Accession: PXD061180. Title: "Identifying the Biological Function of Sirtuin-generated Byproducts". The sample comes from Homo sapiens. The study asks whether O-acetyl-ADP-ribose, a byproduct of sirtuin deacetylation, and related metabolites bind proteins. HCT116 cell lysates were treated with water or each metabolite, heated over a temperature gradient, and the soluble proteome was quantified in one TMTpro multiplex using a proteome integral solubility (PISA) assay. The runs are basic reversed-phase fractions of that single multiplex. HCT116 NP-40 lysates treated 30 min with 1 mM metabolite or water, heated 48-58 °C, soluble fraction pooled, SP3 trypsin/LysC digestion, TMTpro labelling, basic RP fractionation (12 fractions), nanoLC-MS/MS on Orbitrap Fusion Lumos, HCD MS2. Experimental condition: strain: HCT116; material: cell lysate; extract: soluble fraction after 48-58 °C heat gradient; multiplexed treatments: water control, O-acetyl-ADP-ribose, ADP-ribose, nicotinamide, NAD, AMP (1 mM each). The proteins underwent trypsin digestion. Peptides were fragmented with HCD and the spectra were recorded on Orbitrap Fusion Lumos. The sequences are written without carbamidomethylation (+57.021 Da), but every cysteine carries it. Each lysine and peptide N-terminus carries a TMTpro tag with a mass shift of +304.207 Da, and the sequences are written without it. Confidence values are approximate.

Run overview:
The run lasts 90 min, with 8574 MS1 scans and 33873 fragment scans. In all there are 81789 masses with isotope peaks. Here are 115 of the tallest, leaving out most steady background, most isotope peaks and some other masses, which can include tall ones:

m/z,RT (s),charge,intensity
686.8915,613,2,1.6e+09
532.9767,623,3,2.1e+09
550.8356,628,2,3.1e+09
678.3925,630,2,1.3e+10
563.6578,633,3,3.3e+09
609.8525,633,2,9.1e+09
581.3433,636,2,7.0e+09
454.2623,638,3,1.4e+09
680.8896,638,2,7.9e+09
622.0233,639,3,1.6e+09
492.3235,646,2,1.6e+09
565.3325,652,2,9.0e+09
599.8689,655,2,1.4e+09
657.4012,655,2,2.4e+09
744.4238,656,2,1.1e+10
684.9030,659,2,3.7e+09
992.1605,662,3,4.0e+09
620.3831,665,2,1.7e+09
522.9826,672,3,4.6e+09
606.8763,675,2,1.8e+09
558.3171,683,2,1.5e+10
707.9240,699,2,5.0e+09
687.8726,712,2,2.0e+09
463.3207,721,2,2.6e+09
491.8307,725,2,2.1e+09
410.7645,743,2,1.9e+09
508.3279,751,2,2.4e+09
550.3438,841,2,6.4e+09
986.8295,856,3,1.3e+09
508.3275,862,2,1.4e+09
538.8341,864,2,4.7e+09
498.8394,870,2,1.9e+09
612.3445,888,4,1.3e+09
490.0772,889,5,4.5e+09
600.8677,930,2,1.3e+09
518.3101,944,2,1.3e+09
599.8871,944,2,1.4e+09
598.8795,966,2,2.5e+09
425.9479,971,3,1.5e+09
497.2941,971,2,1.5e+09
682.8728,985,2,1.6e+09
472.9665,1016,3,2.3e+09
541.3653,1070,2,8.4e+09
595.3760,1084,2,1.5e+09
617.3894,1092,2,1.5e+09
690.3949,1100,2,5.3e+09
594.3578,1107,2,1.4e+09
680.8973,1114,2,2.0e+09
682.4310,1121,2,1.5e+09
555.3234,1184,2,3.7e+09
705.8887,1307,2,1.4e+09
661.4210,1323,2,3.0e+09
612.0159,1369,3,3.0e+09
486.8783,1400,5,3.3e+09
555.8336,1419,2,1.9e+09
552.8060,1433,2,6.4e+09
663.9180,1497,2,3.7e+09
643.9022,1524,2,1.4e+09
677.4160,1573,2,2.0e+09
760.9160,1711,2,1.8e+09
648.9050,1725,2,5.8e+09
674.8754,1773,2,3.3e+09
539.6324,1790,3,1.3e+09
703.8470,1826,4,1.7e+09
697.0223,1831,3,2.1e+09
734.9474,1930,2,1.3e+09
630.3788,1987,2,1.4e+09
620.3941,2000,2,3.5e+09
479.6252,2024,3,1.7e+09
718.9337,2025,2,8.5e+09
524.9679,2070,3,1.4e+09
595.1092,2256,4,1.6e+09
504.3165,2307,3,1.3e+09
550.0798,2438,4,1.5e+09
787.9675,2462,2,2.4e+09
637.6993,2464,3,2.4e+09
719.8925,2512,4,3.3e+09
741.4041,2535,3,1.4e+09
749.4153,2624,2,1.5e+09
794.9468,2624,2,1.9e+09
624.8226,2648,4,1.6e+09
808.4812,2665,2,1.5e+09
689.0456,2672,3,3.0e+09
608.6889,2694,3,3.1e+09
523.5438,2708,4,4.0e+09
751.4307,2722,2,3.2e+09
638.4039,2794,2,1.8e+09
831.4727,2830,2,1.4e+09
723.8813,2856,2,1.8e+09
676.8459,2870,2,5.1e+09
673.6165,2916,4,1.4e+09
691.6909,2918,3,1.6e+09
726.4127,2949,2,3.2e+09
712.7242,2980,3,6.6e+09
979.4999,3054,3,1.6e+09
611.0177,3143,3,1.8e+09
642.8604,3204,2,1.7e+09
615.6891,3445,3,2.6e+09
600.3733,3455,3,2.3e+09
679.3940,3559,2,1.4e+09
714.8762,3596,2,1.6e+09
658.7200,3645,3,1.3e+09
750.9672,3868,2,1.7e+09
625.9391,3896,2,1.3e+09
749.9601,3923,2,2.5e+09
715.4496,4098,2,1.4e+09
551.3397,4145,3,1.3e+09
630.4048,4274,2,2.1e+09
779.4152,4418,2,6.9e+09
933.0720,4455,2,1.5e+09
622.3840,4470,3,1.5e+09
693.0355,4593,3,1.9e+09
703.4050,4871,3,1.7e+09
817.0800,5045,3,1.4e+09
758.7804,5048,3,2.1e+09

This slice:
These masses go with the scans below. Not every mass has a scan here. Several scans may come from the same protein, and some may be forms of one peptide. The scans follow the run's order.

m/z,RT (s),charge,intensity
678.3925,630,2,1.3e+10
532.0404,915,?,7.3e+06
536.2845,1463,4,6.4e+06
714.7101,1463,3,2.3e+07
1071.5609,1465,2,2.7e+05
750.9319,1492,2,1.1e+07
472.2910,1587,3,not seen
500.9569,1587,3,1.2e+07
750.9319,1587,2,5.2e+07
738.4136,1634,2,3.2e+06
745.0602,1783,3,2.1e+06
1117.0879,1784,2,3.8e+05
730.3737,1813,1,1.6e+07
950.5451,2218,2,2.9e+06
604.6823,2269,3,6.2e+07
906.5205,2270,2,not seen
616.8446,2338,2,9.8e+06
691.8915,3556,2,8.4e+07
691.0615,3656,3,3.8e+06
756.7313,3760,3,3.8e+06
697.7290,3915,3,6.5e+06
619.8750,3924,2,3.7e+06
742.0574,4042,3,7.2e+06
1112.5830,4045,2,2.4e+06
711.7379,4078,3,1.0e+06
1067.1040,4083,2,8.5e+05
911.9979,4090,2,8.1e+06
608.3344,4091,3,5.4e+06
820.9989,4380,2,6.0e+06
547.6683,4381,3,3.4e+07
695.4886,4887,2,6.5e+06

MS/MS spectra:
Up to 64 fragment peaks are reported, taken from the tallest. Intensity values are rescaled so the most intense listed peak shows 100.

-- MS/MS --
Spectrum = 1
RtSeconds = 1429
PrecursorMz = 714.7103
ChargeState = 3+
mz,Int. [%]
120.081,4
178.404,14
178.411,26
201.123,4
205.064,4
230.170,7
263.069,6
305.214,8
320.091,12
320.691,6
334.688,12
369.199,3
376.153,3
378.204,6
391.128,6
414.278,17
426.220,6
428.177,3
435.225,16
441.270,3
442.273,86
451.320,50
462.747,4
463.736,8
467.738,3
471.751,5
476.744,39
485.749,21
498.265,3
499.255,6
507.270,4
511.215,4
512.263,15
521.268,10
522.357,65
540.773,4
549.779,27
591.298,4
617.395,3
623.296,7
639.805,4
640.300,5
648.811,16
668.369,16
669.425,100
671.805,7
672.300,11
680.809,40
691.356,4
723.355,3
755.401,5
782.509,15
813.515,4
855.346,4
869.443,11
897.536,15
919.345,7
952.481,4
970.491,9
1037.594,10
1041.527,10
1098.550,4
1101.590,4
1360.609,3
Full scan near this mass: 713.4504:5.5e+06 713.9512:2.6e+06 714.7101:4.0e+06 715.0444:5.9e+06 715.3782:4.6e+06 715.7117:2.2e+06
Fragment assignments: 451.320: y1 +K | 522.357: y2 +A | 669.425: y3 +F | 782.509: y4 +I | 897.536: y5 +D | 1101.590: y7 +GM(+15.99) | 442.273: b1 +H | 668.369: b3 +PE | 334.688: b3 2+ | 755.401: b4 +S | 378.204: b4 2+ | 869.443: b5 +N | 435.225: b5 2+ | 970.491: b6 +T | 485.749: b6 2+ | 1041.527: b7 +A | 521.268: b7 2+ | 1098.550: b8 +G | 549.779: b8 2+ | 623.296: b9 2+ +M(+15.99) | 1360.609: b10 +D | 680.809: b10 2+ | 1037.594: y7-CH4SO | 369.199: b4-H2O 2+ | 426.220: b5-H2O 2+ | 952.481: b6-H2O | 476.744: b6-H2O 2+ | 512.263: b7-H2O 2+ | 540.773: b8-H2O 2+ | 671.805: b10-H2O 2+ | 672.300: b10-NH3 2+ | 414.278: a1 | 205.064: int GM(+15.99) | 263.069: int M(+15.99)D | 320.091: int GM(+15.99)D | 376.153: int M(+15.99)DI | 391.128: int AGM(+15.99)D | 428.177: int PESN | 120.081: immonium F | 305.214: whole tag
Proposed peptide: HPESNTAGM(+15.99)DIFAK 99%

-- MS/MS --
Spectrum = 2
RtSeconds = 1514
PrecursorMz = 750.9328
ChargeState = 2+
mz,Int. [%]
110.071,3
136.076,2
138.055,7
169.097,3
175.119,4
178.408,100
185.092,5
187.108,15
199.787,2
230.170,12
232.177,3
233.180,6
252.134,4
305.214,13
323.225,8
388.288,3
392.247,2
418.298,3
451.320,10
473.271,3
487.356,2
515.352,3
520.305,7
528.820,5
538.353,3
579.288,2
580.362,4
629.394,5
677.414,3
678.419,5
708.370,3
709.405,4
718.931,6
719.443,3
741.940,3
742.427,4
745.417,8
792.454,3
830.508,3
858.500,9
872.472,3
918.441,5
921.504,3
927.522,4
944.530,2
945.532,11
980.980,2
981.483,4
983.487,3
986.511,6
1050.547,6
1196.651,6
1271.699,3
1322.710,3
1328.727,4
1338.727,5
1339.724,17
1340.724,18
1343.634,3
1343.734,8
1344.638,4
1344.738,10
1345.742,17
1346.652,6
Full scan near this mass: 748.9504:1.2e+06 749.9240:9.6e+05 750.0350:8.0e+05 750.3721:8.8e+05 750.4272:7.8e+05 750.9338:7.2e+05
Fragment assignments: 451.320: y1 +K | 580.362: y2 +E | 709.405: y3 +E | 872.472: y4 +Y | 986.511: y5 +N | 418.298: b1 +L | 515.352: b2 +P | 629.394: b3 +N | 792.454: b4 +Y | 921.504: b5 +E | 1050.547: b6 +E | 487.356: a2 | 136.076: immonium Y | 305.214: whole tag
Proposed peptide: LPNYEEK 65% / PLNYEEK 20%

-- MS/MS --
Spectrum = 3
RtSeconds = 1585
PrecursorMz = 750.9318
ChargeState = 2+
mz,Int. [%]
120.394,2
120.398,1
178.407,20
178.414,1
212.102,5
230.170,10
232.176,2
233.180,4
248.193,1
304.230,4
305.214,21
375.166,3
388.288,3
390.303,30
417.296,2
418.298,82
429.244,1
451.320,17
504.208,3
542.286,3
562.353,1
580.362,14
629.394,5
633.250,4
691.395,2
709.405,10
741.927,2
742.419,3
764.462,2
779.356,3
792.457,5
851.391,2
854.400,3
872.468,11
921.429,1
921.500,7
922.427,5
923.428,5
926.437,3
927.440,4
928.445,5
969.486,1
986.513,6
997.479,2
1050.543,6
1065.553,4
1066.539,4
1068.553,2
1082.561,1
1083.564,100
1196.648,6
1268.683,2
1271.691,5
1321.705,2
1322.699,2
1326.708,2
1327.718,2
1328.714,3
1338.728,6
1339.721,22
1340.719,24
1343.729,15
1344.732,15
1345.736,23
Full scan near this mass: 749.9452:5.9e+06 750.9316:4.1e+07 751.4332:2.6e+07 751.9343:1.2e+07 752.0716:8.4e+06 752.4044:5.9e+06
Fragment assignments: 451.320: y1 +K | 580.362: y2 +E | 709.405: y3 +E | 872.468: y4 +Y | 986.513: y5 +N | 1083.564: y6 +P | 542.286: y6 2+ | 418.298: b1 +L | 629.394: b3 +PN | 792.457: b4 +Y | 921.500: b5 +E | 1050.543: b6 +E | 562.353: y2-H2O | 691.395: y3-H2O | 969.486: y5-NH3 | 1065.553: y6-H2O | 1066.539: y6-NH3 | 390.303: a1 | 764.462: a4 | 741.927: precursor-H2O 2+ | 742.419: precursor-NH3 2+ | 212.102: int PN | 375.166: int PNY | 504.208: int PNYE | 633.250: int PNYEE | 305.214: whole tag
Proposed peptide: LPNYEEK 99%

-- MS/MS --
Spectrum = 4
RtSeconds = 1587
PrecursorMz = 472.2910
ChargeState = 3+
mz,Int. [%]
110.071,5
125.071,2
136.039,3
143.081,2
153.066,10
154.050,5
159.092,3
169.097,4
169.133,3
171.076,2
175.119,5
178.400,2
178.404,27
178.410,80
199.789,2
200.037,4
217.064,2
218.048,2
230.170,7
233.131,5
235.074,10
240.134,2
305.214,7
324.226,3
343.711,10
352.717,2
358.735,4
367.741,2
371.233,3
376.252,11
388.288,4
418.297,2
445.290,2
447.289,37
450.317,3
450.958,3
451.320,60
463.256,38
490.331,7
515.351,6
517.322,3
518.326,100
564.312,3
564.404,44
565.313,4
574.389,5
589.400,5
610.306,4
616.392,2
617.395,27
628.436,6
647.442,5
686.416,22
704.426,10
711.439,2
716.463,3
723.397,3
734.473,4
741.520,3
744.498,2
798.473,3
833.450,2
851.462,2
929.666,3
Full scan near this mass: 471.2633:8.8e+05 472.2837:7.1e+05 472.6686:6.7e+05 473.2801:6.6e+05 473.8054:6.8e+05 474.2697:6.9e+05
Fragment assignments: 451.320: y1 +K | 564.404: y2 +L | 711.439: y3 +M(+15.99) | 798.473: y4 +S | 376.252: b1 +A | 447.289: b2 +A | 518.326: b3 +A | 617.395: b4 +V | 704.426: b5 +S | 851.462: b6 +M(+15.99) | 647.442: y3-CH4SO | 734.473: y4-CH4SO | 686.416: b5-H2O | 833.450: b6-H2O | 490.331: a3 | 589.400: a4 | 450.958: precursor-CH4SO 3+ | 143.081: int AA | 217.064: int SM(+15.99)-H2O | 235.074: int SM(+15.99) | 305.214: whole tag
Proposed peptide: AAAVSM(+15.99)LK 99%

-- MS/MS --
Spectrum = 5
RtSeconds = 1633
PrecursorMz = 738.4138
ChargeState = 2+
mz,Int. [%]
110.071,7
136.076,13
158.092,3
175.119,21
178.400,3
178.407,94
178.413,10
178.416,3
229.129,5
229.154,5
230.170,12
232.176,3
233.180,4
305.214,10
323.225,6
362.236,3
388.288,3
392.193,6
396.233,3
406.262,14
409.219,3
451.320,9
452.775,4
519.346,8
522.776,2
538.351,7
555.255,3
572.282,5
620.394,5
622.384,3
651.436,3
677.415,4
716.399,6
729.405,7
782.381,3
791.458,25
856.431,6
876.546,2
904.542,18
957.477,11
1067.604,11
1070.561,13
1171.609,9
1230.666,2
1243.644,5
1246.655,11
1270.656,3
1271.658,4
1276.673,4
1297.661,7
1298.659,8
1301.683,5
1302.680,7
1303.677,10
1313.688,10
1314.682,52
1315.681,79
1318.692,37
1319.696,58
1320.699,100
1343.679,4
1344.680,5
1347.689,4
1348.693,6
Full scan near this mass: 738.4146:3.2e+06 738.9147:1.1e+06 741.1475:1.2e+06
Fragment assignments: 175.119: y1 +R | 409.219: y3 +YA | 572.282: y4 +Y | 856.431: y7 +GNI | 957.477: y8 +T | 1070.561: y9 +I | 406.262: b1 +T | 519.346: b2 +I | 620.394: b3 +T | 677.415: b4 +G | 791.458: b5 +N | 904.542: b6 +I | 1067.604: b7 +Y | 1230.666: b8 +Y | 158.092: y1-NH3 | 229.129: y2-NH3 | 392.193: y3-NH3 | 555.255: y4-NH3 | 782.381: y6-NH3 | 876.546: a6 | 729.405: precursor-H2O 2+ | 136.076: immonium Y | 305.214: whole tag
Proposed peptide: TITGNIYYAR 99%

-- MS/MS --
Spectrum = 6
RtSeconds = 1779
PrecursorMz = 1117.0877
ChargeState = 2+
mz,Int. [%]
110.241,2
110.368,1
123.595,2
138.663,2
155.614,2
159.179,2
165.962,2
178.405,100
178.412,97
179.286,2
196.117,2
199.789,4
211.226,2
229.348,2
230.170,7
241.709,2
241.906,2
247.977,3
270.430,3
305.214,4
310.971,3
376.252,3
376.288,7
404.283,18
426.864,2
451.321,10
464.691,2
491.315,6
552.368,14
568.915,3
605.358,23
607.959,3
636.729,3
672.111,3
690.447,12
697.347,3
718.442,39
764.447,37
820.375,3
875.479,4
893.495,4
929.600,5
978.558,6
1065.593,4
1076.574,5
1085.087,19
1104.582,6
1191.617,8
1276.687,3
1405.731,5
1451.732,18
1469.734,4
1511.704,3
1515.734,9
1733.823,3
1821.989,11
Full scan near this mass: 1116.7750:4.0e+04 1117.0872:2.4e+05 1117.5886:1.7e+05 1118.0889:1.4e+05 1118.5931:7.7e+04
Fragment assignments: 451.321: y1 +K | 552.368: y2 +T | 764.447: y4 +PD | 893.495: y5 +E | 1515.734: y10 | 404.283: b1 +V | 491.315: b2 +S | 605.358: b3 +N | 718.442: b4 +L | 978.558: b6 +PY | 1065.593: b7 +S | 1469.734: b10 +M(+15.99)QE | 875.479: y5-H2O | 1104.582: y7-CH4SO | 1191.617: y8-CH4SO | 1451.732: y10-CH4SO | 1276.687: b9-CH4SO | 1405.731: b10-CH4SO | 376.288: a1 | 690.447: a4 | 1085.087: precursor-CH4SO 2+ | 305.214: whole tag
Proposed peptide: VSNLPYSM(+15.99)QEPDTK 99%

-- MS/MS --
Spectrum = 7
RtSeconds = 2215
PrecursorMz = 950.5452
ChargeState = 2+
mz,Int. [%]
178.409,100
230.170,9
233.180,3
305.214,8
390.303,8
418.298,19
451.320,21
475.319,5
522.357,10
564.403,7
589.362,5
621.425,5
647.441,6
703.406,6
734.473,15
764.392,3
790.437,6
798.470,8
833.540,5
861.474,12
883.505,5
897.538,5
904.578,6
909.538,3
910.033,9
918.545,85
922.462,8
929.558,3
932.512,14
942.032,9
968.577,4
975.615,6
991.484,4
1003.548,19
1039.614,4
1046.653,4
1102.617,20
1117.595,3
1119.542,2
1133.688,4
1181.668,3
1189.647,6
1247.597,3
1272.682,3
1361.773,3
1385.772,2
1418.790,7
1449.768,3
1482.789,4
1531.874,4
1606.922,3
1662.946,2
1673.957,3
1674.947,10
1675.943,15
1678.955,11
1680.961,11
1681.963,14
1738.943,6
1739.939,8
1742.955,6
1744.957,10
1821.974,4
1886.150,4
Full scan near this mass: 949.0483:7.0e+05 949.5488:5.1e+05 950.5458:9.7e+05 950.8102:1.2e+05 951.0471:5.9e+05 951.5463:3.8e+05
Against scan 4, the neutral mass is about 485.22 Da heavier. Recurring here: that scan's y1, y2 and y4. Shifted by that mass: that scan's b1 to 861.474 (b6 here), b2 to 932.512 (b7 here), b3 to 1003.548 (b8 here), b4 to 1102.617 (b9 here), b5 to 1189.647 (b10 here).
Fragment assignments: 451.320: y1 +K | 564.403: y2 +L | 798.470: y4 +SM(+15.99) | 897.538: y5 +V | 968.577: y6 +A | 1039.614: y7 +A | 1482.789: y12 | 418.298: b1 +I | 475.319: b2 +G | 589.362: b3 +N | 703.406: b4 +N | 790.437: b5 +S | 861.474: b6 +A | 932.512: b7 +A | 1003.548: b8 +A | 1102.617: b9 +V | 1189.647: b10 +S | 1449.768: b12 +M(+15.99)L | 647.441: y3-CH4SO | 734.473: y4-CH4SO | 833.540: y5-CH4SO | 904.578: y6-CH4SO | 975.615: y7-CH4SO | 1046.653: y8-CH4SO | 1133.688: y9-CH4SO | 1361.773: y11-CH4SO | 1418.790: y12-CH4SO | 1272.682: b11-CH4SO | 1385.772: b12-CH4SO | 390.303: a1 | 918.545: precursor-CH4SO 2+ | 942.032: precursor-NH3 2+ | 305.214: whole tag
Proposed peptide: IGNNSAAAVSM(+15.99)LK 99%

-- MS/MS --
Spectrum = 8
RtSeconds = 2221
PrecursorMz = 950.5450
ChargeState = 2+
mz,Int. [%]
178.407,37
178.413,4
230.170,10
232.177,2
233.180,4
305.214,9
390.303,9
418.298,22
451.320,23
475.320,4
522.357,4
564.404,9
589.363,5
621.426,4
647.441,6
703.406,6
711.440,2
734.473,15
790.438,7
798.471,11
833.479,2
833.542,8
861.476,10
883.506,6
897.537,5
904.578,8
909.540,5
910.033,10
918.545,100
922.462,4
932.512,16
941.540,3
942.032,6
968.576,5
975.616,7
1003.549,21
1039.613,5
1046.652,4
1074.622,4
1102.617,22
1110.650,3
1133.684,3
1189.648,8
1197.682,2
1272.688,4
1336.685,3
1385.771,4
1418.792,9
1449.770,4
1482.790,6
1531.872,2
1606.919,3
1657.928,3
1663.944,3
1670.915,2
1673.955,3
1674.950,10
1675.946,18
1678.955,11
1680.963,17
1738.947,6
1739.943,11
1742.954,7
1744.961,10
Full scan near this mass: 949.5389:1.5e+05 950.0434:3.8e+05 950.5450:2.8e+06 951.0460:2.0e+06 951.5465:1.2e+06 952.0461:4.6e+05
The same precursor as scan 7 and at about the same time. Shared peaks include that scan's b12, y1, y2, y4, y5, y6, y7 and y12.
Fragment assignments: 451.320: y1 +K | 564.404: y2 +L | 711.440: y3 +M(+15.99) | 798.471: y4 +S | 897.537: y5 +V | 968.576: y6 +A | 1039.613: y7 +A | 1110.650: y8 +A | 1197.682: y9 +S | 1482.790: y12 +GNN | 418.298: b1 +I | 475.320: b2 +G | 589.363: b3 +N | 703.406: b4 +N | 790.438: b5 +S | 861.476: b6 +A | 932.512: b7 +A | 1003.549: b8 +A | 1102.617: b9 +V | 1189.648: b10 +S | 1336.685: b11 +M(+15.99) | 1449.770: b12 +L | 647.441: y3-CH4SO | 734.473: y4-CH4SO | 833.542: y5-CH4SO | 904.578: y6-CH4SO | 975.616: y7-CH4SO | 1046.652: y8-CH4SO | 1133.684: y9-CH4SO | 1418.792: y12-CH4SO | 1272.688: b11-CH4SO | 1385.771: b12-CH4SO | 390.303: a1 | 833.479: a6 | 1074.622: a9 | 918.545: precursor-CH4SO 2+ | 941.540: precursor-H2O 2+ | 942.032: precursor-NH3 2+ | 305.214: whole tag
Proposed peptide: IGNNSAAAVSM(+15.99)LK 99%

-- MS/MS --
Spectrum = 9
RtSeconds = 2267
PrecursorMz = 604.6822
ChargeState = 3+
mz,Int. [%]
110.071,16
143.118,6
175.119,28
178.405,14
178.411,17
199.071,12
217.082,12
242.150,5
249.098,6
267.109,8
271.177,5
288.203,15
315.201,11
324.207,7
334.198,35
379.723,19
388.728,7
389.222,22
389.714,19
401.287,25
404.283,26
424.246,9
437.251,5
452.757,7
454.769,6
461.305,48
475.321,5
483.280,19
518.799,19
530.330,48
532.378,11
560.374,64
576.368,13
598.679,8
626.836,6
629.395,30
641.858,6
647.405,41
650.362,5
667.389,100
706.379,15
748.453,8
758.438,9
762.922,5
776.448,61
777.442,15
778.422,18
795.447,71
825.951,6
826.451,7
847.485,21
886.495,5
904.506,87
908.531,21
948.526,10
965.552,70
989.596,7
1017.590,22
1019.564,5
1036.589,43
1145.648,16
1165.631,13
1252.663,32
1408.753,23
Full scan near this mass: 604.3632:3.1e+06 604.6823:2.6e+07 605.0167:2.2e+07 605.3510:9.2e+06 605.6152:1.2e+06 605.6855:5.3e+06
Fragment assignments: 175.119: y1 +R | 288.203: y2 +L | 401.287: y3 +I | 530.330: y4 +E | 667.389: y5 +H | 334.198: y5 2+ | 795.447: y6 +Q | 908.531: y7 +L | 454.769: y7 2+ | 965.552: y8 +G | 483.280: y8 2+ | 1036.589: y9 +A | 518.799: y9 2+ | 1165.631: y10 +E | 1252.663: y11 +S | 626.836: y11 2+ | 1408.753: y13 +GV | 404.283: b1 +V | 461.305: b2 +G | 560.374: b3 +V | 647.405: b4 +S | 776.448: b5 +E | 847.485: b6 +A | 904.506: b7 +G | 1017.590: b8 +L | 1145.648: b9 +Q | 641.858: b10 2+ +H | 706.379: b11 2+ +E | 762.922: b12 2+ +I | 271.177: y2-NH3 | 650.362: y5-NH3 | 777.442: y6-H2O | 778.422: y6-NH3 | 389.222: y6-H2O 2+ | 389.714: y6-NH3 2+ | 948.526: y8-NH3 | 1019.564: y9-NH3 | 629.395: b4-H2O | 758.438: b5-H2O | 886.495: b7-H2O | 532.378: a3 | 748.453: a5 | 989.596: a8 | 598.679: precursor-H2O 3+ | 199.071: int SE-H2O | 217.082: int SE | 242.150: int LQ | 249.098: int HE-H2O | 267.109: int HE | 110.071: immonium H
Proposed peptide: VGVSEAGLQHEILR 99%

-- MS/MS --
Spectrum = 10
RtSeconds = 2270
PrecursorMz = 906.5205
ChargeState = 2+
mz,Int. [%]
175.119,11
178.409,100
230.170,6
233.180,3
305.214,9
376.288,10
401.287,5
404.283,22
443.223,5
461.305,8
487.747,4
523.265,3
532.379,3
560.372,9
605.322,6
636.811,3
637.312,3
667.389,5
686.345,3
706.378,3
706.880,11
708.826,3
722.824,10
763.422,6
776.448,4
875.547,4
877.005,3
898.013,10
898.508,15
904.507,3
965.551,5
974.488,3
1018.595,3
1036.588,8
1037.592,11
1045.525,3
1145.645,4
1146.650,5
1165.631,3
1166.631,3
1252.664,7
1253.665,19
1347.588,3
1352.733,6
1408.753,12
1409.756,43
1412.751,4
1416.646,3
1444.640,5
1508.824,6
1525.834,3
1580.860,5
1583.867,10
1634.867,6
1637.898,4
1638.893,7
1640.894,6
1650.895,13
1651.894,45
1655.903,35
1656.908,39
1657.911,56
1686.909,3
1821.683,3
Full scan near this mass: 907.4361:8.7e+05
Same neutral mass as scan 9, at another charge and at about the same time. Shared peaks include that scan's y1, y3, y5, y8, y9, y10, y11 and y13.
Fragment assignments: 175.119: y1 +R | 401.287: y3 +IL | 667.389: y5 +HE | 965.551: y8 +GLQ | 1036.588: y9 +A | 1165.631: y10 +E | 1252.664: y11 +S | 1408.753: y13 +GV | 404.283: b1 +V | 461.305: b2 +G | 560.372: b3 +V | 776.448: b5 +SE | 904.507: b7 +AG | 1145.645: b9 +LQ | 706.378: b11 2+ +HE | 376.288: a1 | 532.379: a3 | 898.013: precursor-NH3 2+ | 305.214: whole tag | 898.508: precursor-NH3 2+ isotope | 1146.650: b9 isotope | 1166.631: y10 isotope
Proposed peptide: VGVSEAGLQHEILR 99%

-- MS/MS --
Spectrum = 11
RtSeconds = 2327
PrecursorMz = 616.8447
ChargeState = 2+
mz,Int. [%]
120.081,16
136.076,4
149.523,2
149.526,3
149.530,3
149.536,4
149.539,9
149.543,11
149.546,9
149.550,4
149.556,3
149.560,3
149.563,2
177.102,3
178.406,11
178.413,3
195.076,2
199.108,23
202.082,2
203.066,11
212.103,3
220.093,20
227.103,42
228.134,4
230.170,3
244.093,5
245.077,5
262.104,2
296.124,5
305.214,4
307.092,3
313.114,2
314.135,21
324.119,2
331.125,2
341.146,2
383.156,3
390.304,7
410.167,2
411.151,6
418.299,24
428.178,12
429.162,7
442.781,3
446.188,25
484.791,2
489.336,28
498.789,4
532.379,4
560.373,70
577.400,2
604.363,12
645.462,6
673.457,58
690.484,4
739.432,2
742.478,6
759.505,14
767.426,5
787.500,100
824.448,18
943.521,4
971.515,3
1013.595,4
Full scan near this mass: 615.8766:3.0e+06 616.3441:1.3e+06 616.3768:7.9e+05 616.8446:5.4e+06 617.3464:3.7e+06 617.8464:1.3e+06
Fragment assignments: 220.093: y2 +SN | 446.188: y4 +PE | 418.299: b1 +L | 489.336: b2 +A | 560.373: b3 +A | 673.457: b4 +L | 787.500: b5 +N | 1013.595: b7 +PE | 202.082: y2-H2O | 203.066: y2-NH3 | 331.125: y3-H2O | 428.178: y4-H2O | 429.162: y4-NH3 | 390.304: a1 | 532.379: a3 | 645.462: a4 | 759.505: a5 | 199.108: int PE-CO | 212.103: int NP | 227.103: int PE | 228.134: int LN | 296.124: int PES-H2O | 314.135: int PES | 341.146: int NPE | 305.214: whole tag
Proposed peptide: LAALNPESN 99%

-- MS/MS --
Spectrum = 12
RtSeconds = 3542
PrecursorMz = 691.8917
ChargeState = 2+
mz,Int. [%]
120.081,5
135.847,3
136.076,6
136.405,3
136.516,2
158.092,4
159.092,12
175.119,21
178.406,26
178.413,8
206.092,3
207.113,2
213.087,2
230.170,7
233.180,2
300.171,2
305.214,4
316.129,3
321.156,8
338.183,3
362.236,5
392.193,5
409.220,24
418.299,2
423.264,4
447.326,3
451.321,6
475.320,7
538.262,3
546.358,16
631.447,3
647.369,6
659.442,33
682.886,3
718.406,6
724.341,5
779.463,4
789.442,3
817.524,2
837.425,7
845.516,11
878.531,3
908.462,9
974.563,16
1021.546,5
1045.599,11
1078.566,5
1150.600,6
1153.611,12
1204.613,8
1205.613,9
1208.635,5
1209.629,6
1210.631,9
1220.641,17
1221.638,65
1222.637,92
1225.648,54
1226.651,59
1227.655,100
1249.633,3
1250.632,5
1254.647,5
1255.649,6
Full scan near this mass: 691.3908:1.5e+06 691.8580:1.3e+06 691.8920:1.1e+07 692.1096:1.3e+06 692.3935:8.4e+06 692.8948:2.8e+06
Fragment assignments: 175.119: y1 +R | 338.183: y2 +Y | 409.220: y3 +A | 538.262: y4 +E | 724.341: y5 +W | 837.425: y6 +L | 908.462: y7 +A | 1021.546: y8 +L | 362.236: b1 +G | 475.320: b2 +L | 546.358: b3 +A | 659.442: b4 +L | 845.516: b5 +W | 974.563: b6 +E | 1045.599: b7 +A | 158.092: y1-NH3 | 321.156: y2-NH3 | 392.193: y3-NH3 | 447.326: a2 | 631.447: a4 | 817.524: a5 | 682.886: precursor-H2O 2+ | 136.076: immonium Y | 159.092: immonium W | 305.214: whole tag
Proposed peptide: GLALWEAYR 99%

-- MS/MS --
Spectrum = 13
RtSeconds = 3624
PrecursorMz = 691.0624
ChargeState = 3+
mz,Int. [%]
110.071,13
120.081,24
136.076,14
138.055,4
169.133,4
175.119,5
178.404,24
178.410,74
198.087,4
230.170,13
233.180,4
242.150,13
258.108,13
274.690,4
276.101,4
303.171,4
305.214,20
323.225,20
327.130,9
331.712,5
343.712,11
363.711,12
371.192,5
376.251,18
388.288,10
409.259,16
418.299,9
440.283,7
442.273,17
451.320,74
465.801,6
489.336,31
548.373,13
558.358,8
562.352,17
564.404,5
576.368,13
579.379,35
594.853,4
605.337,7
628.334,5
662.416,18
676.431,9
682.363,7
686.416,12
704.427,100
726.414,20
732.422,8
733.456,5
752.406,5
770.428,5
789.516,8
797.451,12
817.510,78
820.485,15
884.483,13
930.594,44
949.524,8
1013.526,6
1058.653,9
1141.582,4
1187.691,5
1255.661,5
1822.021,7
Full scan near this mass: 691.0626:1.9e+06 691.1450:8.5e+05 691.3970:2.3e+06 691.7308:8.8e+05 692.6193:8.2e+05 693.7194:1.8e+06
Fragment assignments: 451.320: y1 +K | 579.379: y2 +Q | 726.414: y3 +M(+15.99) | 363.711: y3 2+ | 797.451: y4 +A | 884.483: y5 +S | 1013.526: y6 +E | 1141.582: y7 +Q | 376.251: b1 +A | 489.336: b2 +I | 576.368: b3 +S | 704.427: b4 +Q | 817.510: b5 +I | 930.594: b6 +L | 1058.653: b7 +Q | 1187.691: b8 +E | 562.352: y2-NH3 | 662.416: y3-CH4SO | 331.712: y3-CH4SO 2+ | 733.456: y4-CH4SO | 820.485: y5-CH4SO | 949.524: y6-CH4SO | 558.358: b3-H2O | 686.416: b4-H2O | 548.373: a3 | 676.431: a4 | 789.516: a5 | 242.150: int QI | 258.108: int QE | 276.101: int M(+15.99)Q | 371.192: int LQE | 305.214: whole tag
Proposed peptide: AISQILQESAM(+15.99)QK 99%

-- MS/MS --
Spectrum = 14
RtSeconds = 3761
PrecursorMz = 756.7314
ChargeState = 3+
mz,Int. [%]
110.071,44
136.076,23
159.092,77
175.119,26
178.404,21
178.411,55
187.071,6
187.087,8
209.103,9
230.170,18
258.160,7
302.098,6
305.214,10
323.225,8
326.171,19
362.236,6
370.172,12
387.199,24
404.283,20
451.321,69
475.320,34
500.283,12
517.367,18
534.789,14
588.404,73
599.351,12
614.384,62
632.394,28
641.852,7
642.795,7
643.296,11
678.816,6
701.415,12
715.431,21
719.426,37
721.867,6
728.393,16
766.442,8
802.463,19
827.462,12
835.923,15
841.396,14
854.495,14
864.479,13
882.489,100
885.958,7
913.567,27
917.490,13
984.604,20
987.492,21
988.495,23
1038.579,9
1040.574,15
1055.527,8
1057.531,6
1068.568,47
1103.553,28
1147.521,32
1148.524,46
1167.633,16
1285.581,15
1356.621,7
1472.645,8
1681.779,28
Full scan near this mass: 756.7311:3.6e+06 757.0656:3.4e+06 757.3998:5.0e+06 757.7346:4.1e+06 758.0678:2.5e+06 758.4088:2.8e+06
Fragment assignments: 175.119: y1 +R | 387.199: y3 +PD | 500.283: y4 +L | 599.351: y5 +V | 728.393: y6 +E | 827.462: y7 +V | 987.492: y8 +C | 1147.521: y9 +C | 642.795: y10 2+ +H | 362.236: b1 +G | 475.320: b2 +I | 588.404: b3 +I | 913.567: b6 +PLD | 984.604: b7 +A | 370.172: y3-NH3 | 326.171: int PLD | 110.071: immonium H | 305.214: whole tag | 643.296: y10 2+ isotope | 988.495: y8 isotope
Proposed peptide: GIIPLDAHCCVEVLPDR 99%

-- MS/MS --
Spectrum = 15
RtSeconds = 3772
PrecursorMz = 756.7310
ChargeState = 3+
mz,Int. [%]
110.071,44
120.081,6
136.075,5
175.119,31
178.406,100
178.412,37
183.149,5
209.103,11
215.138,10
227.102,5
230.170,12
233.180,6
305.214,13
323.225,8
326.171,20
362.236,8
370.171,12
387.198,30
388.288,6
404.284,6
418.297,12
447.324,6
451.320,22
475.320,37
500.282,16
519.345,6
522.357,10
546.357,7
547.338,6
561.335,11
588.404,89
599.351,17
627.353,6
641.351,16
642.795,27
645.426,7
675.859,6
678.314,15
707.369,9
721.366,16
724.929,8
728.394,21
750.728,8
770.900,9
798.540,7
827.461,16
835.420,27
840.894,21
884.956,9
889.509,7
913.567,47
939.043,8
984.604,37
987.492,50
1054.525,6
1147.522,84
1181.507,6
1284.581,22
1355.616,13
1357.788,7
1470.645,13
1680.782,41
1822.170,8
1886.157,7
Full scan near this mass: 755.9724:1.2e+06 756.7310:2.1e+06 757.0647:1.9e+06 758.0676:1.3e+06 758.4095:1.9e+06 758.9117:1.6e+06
Same precursor as scan 14 and at about the same time. The peaks in common include scan 14's y3, y4, y5, y6, y7, y8, y9 and y10 2+.
Fragment assignments: 175.119: y1 +R | 387.198: y3 +PD | 500.282: y4 +L | 599.351: y5 +V | 728.394: y6 +E | 827.461: y7 +V | 987.492: y8 +C | 1147.522: y9 +C | 1284.581: y10 +H | 642.795: y10 2+ | 1355.616: y11 +A | 678.314: y11 2+ | 1470.645: y12 +D | 1680.782: y14 +PL | 840.894: y14 2+ | 362.236: b1 +G | 475.320: b2 +I | 588.404: b3 +I | 798.540: b5 +PL | 913.567: b6 +D | 984.604: b7 +A | 561.335: b8 2+ +H | 641.351: b9 2+ +C | 721.366: b10 2+ +C | 770.900: b11 2+ +V | 835.420: b12 2+ +E | 884.956: b13 2+ +V | 370.171: y3-NH3 | 447.324: a2 | 750.728: precursor-H2O 3+ | 209.103: int AH | 326.171: int PLD | 110.071: immonium H | 305.214: whole tag
Proposed peptide: GIIPLDAHCCVEVLPDR 99%

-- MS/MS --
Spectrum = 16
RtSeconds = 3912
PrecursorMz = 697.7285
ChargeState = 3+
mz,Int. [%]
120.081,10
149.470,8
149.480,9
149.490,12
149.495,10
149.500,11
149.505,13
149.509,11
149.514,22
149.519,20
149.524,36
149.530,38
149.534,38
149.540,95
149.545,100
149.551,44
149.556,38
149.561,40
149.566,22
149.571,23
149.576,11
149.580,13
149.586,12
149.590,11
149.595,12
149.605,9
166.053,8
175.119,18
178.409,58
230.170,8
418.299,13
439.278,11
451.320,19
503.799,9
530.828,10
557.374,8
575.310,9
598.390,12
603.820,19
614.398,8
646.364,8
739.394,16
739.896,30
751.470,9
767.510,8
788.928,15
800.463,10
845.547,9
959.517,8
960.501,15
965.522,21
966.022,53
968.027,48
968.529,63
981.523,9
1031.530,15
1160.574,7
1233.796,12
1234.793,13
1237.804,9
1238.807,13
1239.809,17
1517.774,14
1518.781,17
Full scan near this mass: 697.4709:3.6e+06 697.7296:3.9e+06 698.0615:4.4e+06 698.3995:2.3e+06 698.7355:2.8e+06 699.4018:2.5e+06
Fragment assignments: 175.119: y1 +R | 614.398: y5 | 800.463: y7 +GE | 960.501: y8 +C | 1031.530: y9 +A | 1160.574: y10 +E | 1517.774: y13 +PLF | 418.299: b1 +L | 530.828: b6 2+ | 646.364: b8 2+ +AC | 739.394: b10 2+ +GE | 788.928: b11 2+ +V | 557.374: b2-NH3 | 767.510: b4-NH3 | 120.081: immonium F | 1518.781: y13 isotope
Proposed peptide: LRPLFEACGEVVQIR 90%

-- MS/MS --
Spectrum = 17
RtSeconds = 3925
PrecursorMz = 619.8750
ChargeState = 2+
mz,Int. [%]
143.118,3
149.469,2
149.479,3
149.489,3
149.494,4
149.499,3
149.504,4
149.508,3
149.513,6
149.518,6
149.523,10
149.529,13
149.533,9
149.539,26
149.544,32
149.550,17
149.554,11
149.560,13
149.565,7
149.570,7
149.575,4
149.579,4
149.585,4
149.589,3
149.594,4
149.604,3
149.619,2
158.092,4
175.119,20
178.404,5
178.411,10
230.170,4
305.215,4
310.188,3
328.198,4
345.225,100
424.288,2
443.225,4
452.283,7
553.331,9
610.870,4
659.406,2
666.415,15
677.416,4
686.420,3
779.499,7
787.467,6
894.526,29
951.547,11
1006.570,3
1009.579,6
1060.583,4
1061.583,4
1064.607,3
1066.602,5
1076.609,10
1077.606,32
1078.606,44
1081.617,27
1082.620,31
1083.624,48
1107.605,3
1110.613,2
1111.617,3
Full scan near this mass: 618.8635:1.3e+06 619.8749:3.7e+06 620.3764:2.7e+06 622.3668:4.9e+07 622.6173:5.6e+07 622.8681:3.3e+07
Fragment assignments: 175.119: y1 +R | 345.225: y3 +GI | 686.420: y6 +LID | 787.467: y7 +T | 452.283: b1 +F | 553.331: b2 +T | 666.415: b3 +L | 779.499: b4 +I | 894.526: b5 +D | 951.547: b6 +G | 158.092: y1-NH3 | 328.198: y3-NH3 | 443.225: y4-NH3 | 424.288: a1 | 610.870: precursor-H2O 2+ | 305.215: whole tag
Proposed peptide: FTLIDGIR 99%

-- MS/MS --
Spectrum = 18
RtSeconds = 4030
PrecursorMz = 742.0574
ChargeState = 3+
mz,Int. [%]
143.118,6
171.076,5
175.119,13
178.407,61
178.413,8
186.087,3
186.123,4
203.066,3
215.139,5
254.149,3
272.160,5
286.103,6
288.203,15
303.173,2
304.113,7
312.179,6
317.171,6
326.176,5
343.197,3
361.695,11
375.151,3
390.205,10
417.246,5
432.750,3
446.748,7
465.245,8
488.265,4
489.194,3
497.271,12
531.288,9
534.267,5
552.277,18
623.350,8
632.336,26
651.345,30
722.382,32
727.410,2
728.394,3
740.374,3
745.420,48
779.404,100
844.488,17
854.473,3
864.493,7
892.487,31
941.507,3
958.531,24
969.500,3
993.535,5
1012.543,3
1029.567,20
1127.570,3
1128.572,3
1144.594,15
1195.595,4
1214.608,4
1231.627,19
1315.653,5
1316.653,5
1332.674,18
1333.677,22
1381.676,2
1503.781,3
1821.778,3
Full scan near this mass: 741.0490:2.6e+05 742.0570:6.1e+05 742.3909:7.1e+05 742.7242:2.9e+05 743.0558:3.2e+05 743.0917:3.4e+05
Fragment assignments: 175.119: y1 +R | 288.203: y2 +L | 417.246: y3 +E | 531.288: y4 +N | 632.336: y5 +T | 745.420: y6 +L | 844.488: y7 +V | 958.531: y8 +N | 1029.567: y9 +A | 1144.594: y10 +D | 1231.627: y11 +S | 1332.674: y12 +T | 465.245: b1 +C | 552.277: b2 +S | 651.345: b3 +V | 722.382: b4 +A | 779.404: b5 +G | 892.487: b6 +I | 993.535: b7 +T | 1195.595: b9 +SD | 727.410: y6-H2O | 728.394: y6-NH3 | 941.507: y8-NH3 | 1012.543: y9-NH3 | 1127.570: y10-NH3 | 1214.608: y11-NH3 | 1315.653: y12-NH3 | 534.267: b2-H2O | 623.350: a3 | 864.493: a6 | 186.087: int AN | 203.066: int SD | 215.139: int IT | 254.149: int GIT-H2O | 272.160: int GIT | 286.103: int TSD-H2O | 304.113: int TSD | 343.197: int AGIT | 375.151: int TSDA | 1128.572: y10-NH3 isotope | 1316.653: y12-NH3 isotope | 1333.677: y12 isotope
Proposed peptide: CSVAGITSDANVLTNELR 99%

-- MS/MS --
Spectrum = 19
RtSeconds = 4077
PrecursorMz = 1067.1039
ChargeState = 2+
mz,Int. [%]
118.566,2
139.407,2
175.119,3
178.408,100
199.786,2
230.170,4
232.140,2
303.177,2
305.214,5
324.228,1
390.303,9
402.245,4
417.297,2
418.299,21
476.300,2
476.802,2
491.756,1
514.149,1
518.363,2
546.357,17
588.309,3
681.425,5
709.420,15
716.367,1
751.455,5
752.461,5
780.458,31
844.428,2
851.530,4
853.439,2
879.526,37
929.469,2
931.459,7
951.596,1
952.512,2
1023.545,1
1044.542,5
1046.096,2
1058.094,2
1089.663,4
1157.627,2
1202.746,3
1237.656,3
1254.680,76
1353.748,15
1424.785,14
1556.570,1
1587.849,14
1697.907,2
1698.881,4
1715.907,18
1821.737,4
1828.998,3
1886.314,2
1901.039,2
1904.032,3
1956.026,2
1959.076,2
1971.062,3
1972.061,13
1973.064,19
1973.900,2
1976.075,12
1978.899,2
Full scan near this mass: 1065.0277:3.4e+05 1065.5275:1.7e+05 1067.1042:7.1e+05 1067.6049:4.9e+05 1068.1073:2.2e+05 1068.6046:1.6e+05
Fragment assignments: 175.119: y1 +R | 232.140: y2 +G | 303.177: y3 +A | 402.245: y4 +V | 588.309: y6 +GE | 716.367: y7 +Q | 844.428: y8 +Q | 931.459: y9 +S | 1044.542: y10 +I | 1157.627: y11 +I | 1254.680: y12 +P | 1353.748: y13 +V | 1424.785: y14 +A | 1587.849: y15 +Y | 1715.907: y16 +Q | 418.299: b1 +L | 546.357: b2 +Q | 709.420: b3 +Y | 780.458: b4 +A | 879.526: b5 +V | 1089.663: b7 +PI | 1202.746: b8 +I | 1959.076: b16 | 1237.656: y12-NH3 | 1697.907: y16-H2O | 1698.881: y16-NH3 | 390.303: a1 | 518.363: a2 | 681.425: a3 | 752.461: a4 | 851.530: a5 | 1058.094: precursor-H2O 2+ | 324.228: int PII | 305.214: whole tag
Proposed peptide: LQYAVPIISQQGEVAGR 99%

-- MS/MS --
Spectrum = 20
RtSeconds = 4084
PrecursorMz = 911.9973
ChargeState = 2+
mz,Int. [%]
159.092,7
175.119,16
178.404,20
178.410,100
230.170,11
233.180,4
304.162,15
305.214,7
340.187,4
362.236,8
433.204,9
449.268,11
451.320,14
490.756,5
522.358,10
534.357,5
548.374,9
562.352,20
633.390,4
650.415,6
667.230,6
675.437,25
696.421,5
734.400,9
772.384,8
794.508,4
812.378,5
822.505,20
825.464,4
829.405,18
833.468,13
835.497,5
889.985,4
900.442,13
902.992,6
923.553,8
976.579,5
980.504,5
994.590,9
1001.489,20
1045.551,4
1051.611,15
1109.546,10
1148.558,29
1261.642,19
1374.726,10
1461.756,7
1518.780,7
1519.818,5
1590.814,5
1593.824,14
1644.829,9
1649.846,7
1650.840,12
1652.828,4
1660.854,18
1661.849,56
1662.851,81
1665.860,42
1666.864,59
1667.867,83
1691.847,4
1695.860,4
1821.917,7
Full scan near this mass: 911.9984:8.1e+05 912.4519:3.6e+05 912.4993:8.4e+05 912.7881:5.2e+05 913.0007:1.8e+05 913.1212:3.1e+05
Fragment assignments: 175.119: y1 +R | 304.162: y2 +E | 433.204: y3 +E | 772.384: y6 +PLE | 829.405: y7 +G | 900.442: y8 +A | 1001.489: y9 +T | 1148.558: y10 +F | 1261.642: y11 +L | 1374.726: y12 +L | 1461.756: y13 +S | 362.236: b1 +G | 449.268: b2 +S | 562.352: b3 +L | 675.437: b4 +L | 822.505: b5 +F | 923.553: b6 +T | 994.590: b7 +A | 1051.611: b8 +G | 812.378: y7-NH3 | 976.579: b7-H2O | 534.357: a3 | 794.508: a5 | 902.992: precursor-H2O 2+ | 340.187: int PLE | 305.214: whole tag
Proposed peptide: GSLLFTAGPLEEER 99%

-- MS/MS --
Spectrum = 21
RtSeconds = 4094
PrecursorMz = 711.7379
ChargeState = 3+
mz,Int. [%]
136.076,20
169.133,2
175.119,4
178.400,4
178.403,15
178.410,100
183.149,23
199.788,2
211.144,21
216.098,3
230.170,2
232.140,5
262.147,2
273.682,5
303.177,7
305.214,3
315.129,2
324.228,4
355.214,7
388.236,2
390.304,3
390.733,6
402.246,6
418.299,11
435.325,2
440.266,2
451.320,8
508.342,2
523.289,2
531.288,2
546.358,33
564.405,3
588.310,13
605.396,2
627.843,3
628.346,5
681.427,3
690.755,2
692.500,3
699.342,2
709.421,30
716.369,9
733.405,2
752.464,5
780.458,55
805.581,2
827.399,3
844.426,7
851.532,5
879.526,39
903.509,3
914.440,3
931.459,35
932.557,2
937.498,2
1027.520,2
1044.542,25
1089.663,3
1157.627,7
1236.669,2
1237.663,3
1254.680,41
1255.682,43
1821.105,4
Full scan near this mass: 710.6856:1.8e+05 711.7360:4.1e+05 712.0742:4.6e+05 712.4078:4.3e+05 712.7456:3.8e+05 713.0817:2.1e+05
The same neutral mass as scan 19, in a different charge state and at about the same time. Recurring here: that scan's y4, y6, y7, y8, y9, y10, y11 and y12.
Fragment assignments: 175.119: y1 +R | 232.140: y2 +G | 303.177: y3 +A | 402.246: y4 +V | 531.288: y5 +E | 588.310: y6 +G | 716.369: y7 +Q | 844.426: y8 +Q | 931.459: y9 +S | 1044.542: y10 +I | 1157.627: y11 +I | 1254.680: y12 +P | 627.843: y12 2+ | 418.299: b1 +L | 546.358: b2 +Q | 709.421: b3 +Y | 780.458: b4 +A | 879.526: b5 +V | 1089.663: b7 +PI | 699.342: y7-NH3 | 827.399: y8-NH3 | 914.440: y9-NH3 | 1027.520: y10-NH3 | 1236.669: y12-H2O | 1237.663: y12-NH3 | 390.304: a1 | 681.427: a3 | 752.464: a4 | 851.532: a5 | 183.149: int PI-CO | 211.144: int PI | 216.098: int SQ | 315.129: int QGE | 324.228: int PII | 136.076: immonium Y | 305.214: whole tag | 1255.682: y12 isotope
Proposed peptide: LQYAVPIISQQGEVAGR 99%

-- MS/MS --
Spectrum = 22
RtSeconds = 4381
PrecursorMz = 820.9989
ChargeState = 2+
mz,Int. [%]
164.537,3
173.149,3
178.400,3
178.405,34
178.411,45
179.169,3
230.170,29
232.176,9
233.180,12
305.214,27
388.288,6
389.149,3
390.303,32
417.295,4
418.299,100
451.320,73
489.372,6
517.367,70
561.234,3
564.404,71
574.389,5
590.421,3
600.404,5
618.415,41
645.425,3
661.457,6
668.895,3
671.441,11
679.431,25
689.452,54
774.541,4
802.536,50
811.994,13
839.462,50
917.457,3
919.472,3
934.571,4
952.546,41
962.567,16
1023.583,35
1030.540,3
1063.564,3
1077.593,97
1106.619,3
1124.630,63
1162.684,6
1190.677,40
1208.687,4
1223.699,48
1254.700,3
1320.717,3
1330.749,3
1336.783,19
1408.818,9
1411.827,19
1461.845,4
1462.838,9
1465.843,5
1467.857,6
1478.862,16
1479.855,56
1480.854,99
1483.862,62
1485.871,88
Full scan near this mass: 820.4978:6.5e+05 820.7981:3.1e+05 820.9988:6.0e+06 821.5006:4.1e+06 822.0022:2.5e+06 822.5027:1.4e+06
Fragment assignments: 451.320: y1 +K | 564.404: y2 +I | 679.431: y3 +D | 839.462: y4 +C | 952.546: y5 +L | 1023.583: y6 +A | 1124.630: y7 +T | 1223.699: y8 +V | 418.299: b1 +L | 517.367: b2 +V | 618.415: b3 +T | 689.452: b4 +A | 802.536: b5 +L | 962.567: b6 +C | 1077.593: b7 +D | 1190.677: b8 +I | 1106.619: y7-H2O | 600.404: b3-H2O | 671.441: b4-H2O | 390.303: a1 | 489.372: a2 | 590.421: a3 | 661.457: a4 | 774.541: a5 | 934.571: a6 | 1162.684: a8 | 811.994: precursor-H2O 2+ | 389.149: int LCD | 305.214: whole tag
Proposed peptide: LVTALCDIK 99%

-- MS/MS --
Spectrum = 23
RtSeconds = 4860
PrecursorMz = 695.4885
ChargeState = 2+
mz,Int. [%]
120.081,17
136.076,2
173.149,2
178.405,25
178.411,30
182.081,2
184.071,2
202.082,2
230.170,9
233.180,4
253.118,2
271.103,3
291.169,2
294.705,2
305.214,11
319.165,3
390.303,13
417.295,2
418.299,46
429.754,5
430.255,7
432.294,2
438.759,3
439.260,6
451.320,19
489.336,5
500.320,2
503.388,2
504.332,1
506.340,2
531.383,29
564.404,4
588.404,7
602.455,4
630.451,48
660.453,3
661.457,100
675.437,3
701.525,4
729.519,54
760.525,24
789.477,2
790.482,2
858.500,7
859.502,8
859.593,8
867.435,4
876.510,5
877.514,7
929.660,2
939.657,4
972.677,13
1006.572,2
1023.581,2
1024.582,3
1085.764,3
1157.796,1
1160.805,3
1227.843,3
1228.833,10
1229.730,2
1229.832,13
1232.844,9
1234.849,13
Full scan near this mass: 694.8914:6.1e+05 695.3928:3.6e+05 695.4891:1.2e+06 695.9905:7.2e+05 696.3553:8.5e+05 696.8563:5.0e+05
Fragment assignments: 451.320: y1 +K | 564.404: y2 +L | 661.457: y3 +P | 760.525: y4 +V | 859.593: y5 +V | 972.677: y6 +I | 418.299: b1 +I | 531.383: b2 +I | 630.451: b3 +V | 729.519: b4 +V | 939.657: b6 +PL | 390.303: a1 | 503.388: a2 | 602.455: a3 | 701.525: a4 | 305.214: whole tag
Proposed peptide: IIVVPLK 99%

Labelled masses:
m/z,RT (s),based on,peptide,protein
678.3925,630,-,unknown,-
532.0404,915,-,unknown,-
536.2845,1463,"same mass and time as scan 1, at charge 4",HPESNTAGM(+15.99)DIFAK,CLIC4
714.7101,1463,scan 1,HPESNTAGM(+15.99)DIFAK,CLIC4
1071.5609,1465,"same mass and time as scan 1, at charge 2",HPESNTAGM(+15.99)DIFAK,CLIC4
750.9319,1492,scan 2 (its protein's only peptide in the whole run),LPNYEEK (uncertain),"ADI1, if the peptide is right (rests on one peptide)"
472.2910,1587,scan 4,AAAVSM(+15.99)LK,PSMA4
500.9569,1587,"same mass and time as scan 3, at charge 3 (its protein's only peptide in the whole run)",LPNYEEK,ADI1 (rests on one peptide)
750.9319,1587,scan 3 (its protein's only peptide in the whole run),LPNYEEK,ADI1 (rests on one peptide)
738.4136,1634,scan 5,TITGNIYYAR,FAM83D
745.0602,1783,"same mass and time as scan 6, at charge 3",VSNLPYSM(+15.99)QEPDTK,SART3
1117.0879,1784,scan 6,VSNLPYSM(+15.99)QEPDTK,SART3
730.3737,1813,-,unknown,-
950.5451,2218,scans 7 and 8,IGNNSAAAVSM(+15.99)LK,PSMA4
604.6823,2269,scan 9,VGVSEAGLQHEILR,LRSAM1
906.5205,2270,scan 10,VGVSEAGLQHEILR,LRSAM1
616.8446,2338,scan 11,LAALNPESN,CLIC1
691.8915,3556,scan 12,GLALWEAYR,SART3
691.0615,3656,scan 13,AISQILQESAM(+15.99)QK,LRSAM1
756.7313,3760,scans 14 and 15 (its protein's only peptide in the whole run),GIIPLDAHCCVEVLPDR,DEF6 (rests on one peptide)
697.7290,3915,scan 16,LRPLFEACGEVVQIR,SART3
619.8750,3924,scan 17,FTLIDGIR,FAM83D
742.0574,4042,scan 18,CSVAGITSDANVLTNELR,PSMA4
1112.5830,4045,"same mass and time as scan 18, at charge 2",CSVAGITSDANVLTNELR,PSMA4
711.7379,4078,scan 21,LQYAVPIISQQGEVAGR,KIF13A
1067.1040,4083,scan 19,LQYAVPIISQQGEVAGR,KIF13A
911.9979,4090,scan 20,GSLLFTAGPLEEER,BLVRA
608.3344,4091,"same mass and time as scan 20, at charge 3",GSLLFTAGPLEEER,BLVRA
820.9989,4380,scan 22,LVTALCDIK,PSMA4
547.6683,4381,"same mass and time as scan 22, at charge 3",LVTALCDIK,PSMA4
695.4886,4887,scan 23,IIVVPLK,KIF13A

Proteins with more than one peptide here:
- Scans 4, 7, 8, 18 and 22: 4 peptides of Proteasome subunit alpha type-4 (PSMA4, P25789). These scans cover residues 74-91, 110-118 and 164-176 of its 261 residues.
- Scans 5 and 17: 2 peptides of Protein FAM83D (FAM83D, Q9H4H8). These scans cover residues 223-232 and 245-252 of its 585 residues.
- Scans 6, 12 and 16: 3 peptides of Spliceosome associated factor 3, U4/U6 recycling protein (SART3, Q15020). These scans cover residues 224-232 and 708-736 of its 963 residues.
- Scans 9, 10 and 13: 2 peptides of E3 ubiquitin-protein ligase LRSAM1 (LRSAM1, Q6UWE0). These scans cover residues 442-454 and 611-624 of its 723 residues.
- Scans 19, 21 and 23: 2 peptides of Kinesin-like protein KIF13A (KIF13A, Q9H1H9). These scans cover residues 806-822 and 1664-1670 of its 1805 residues.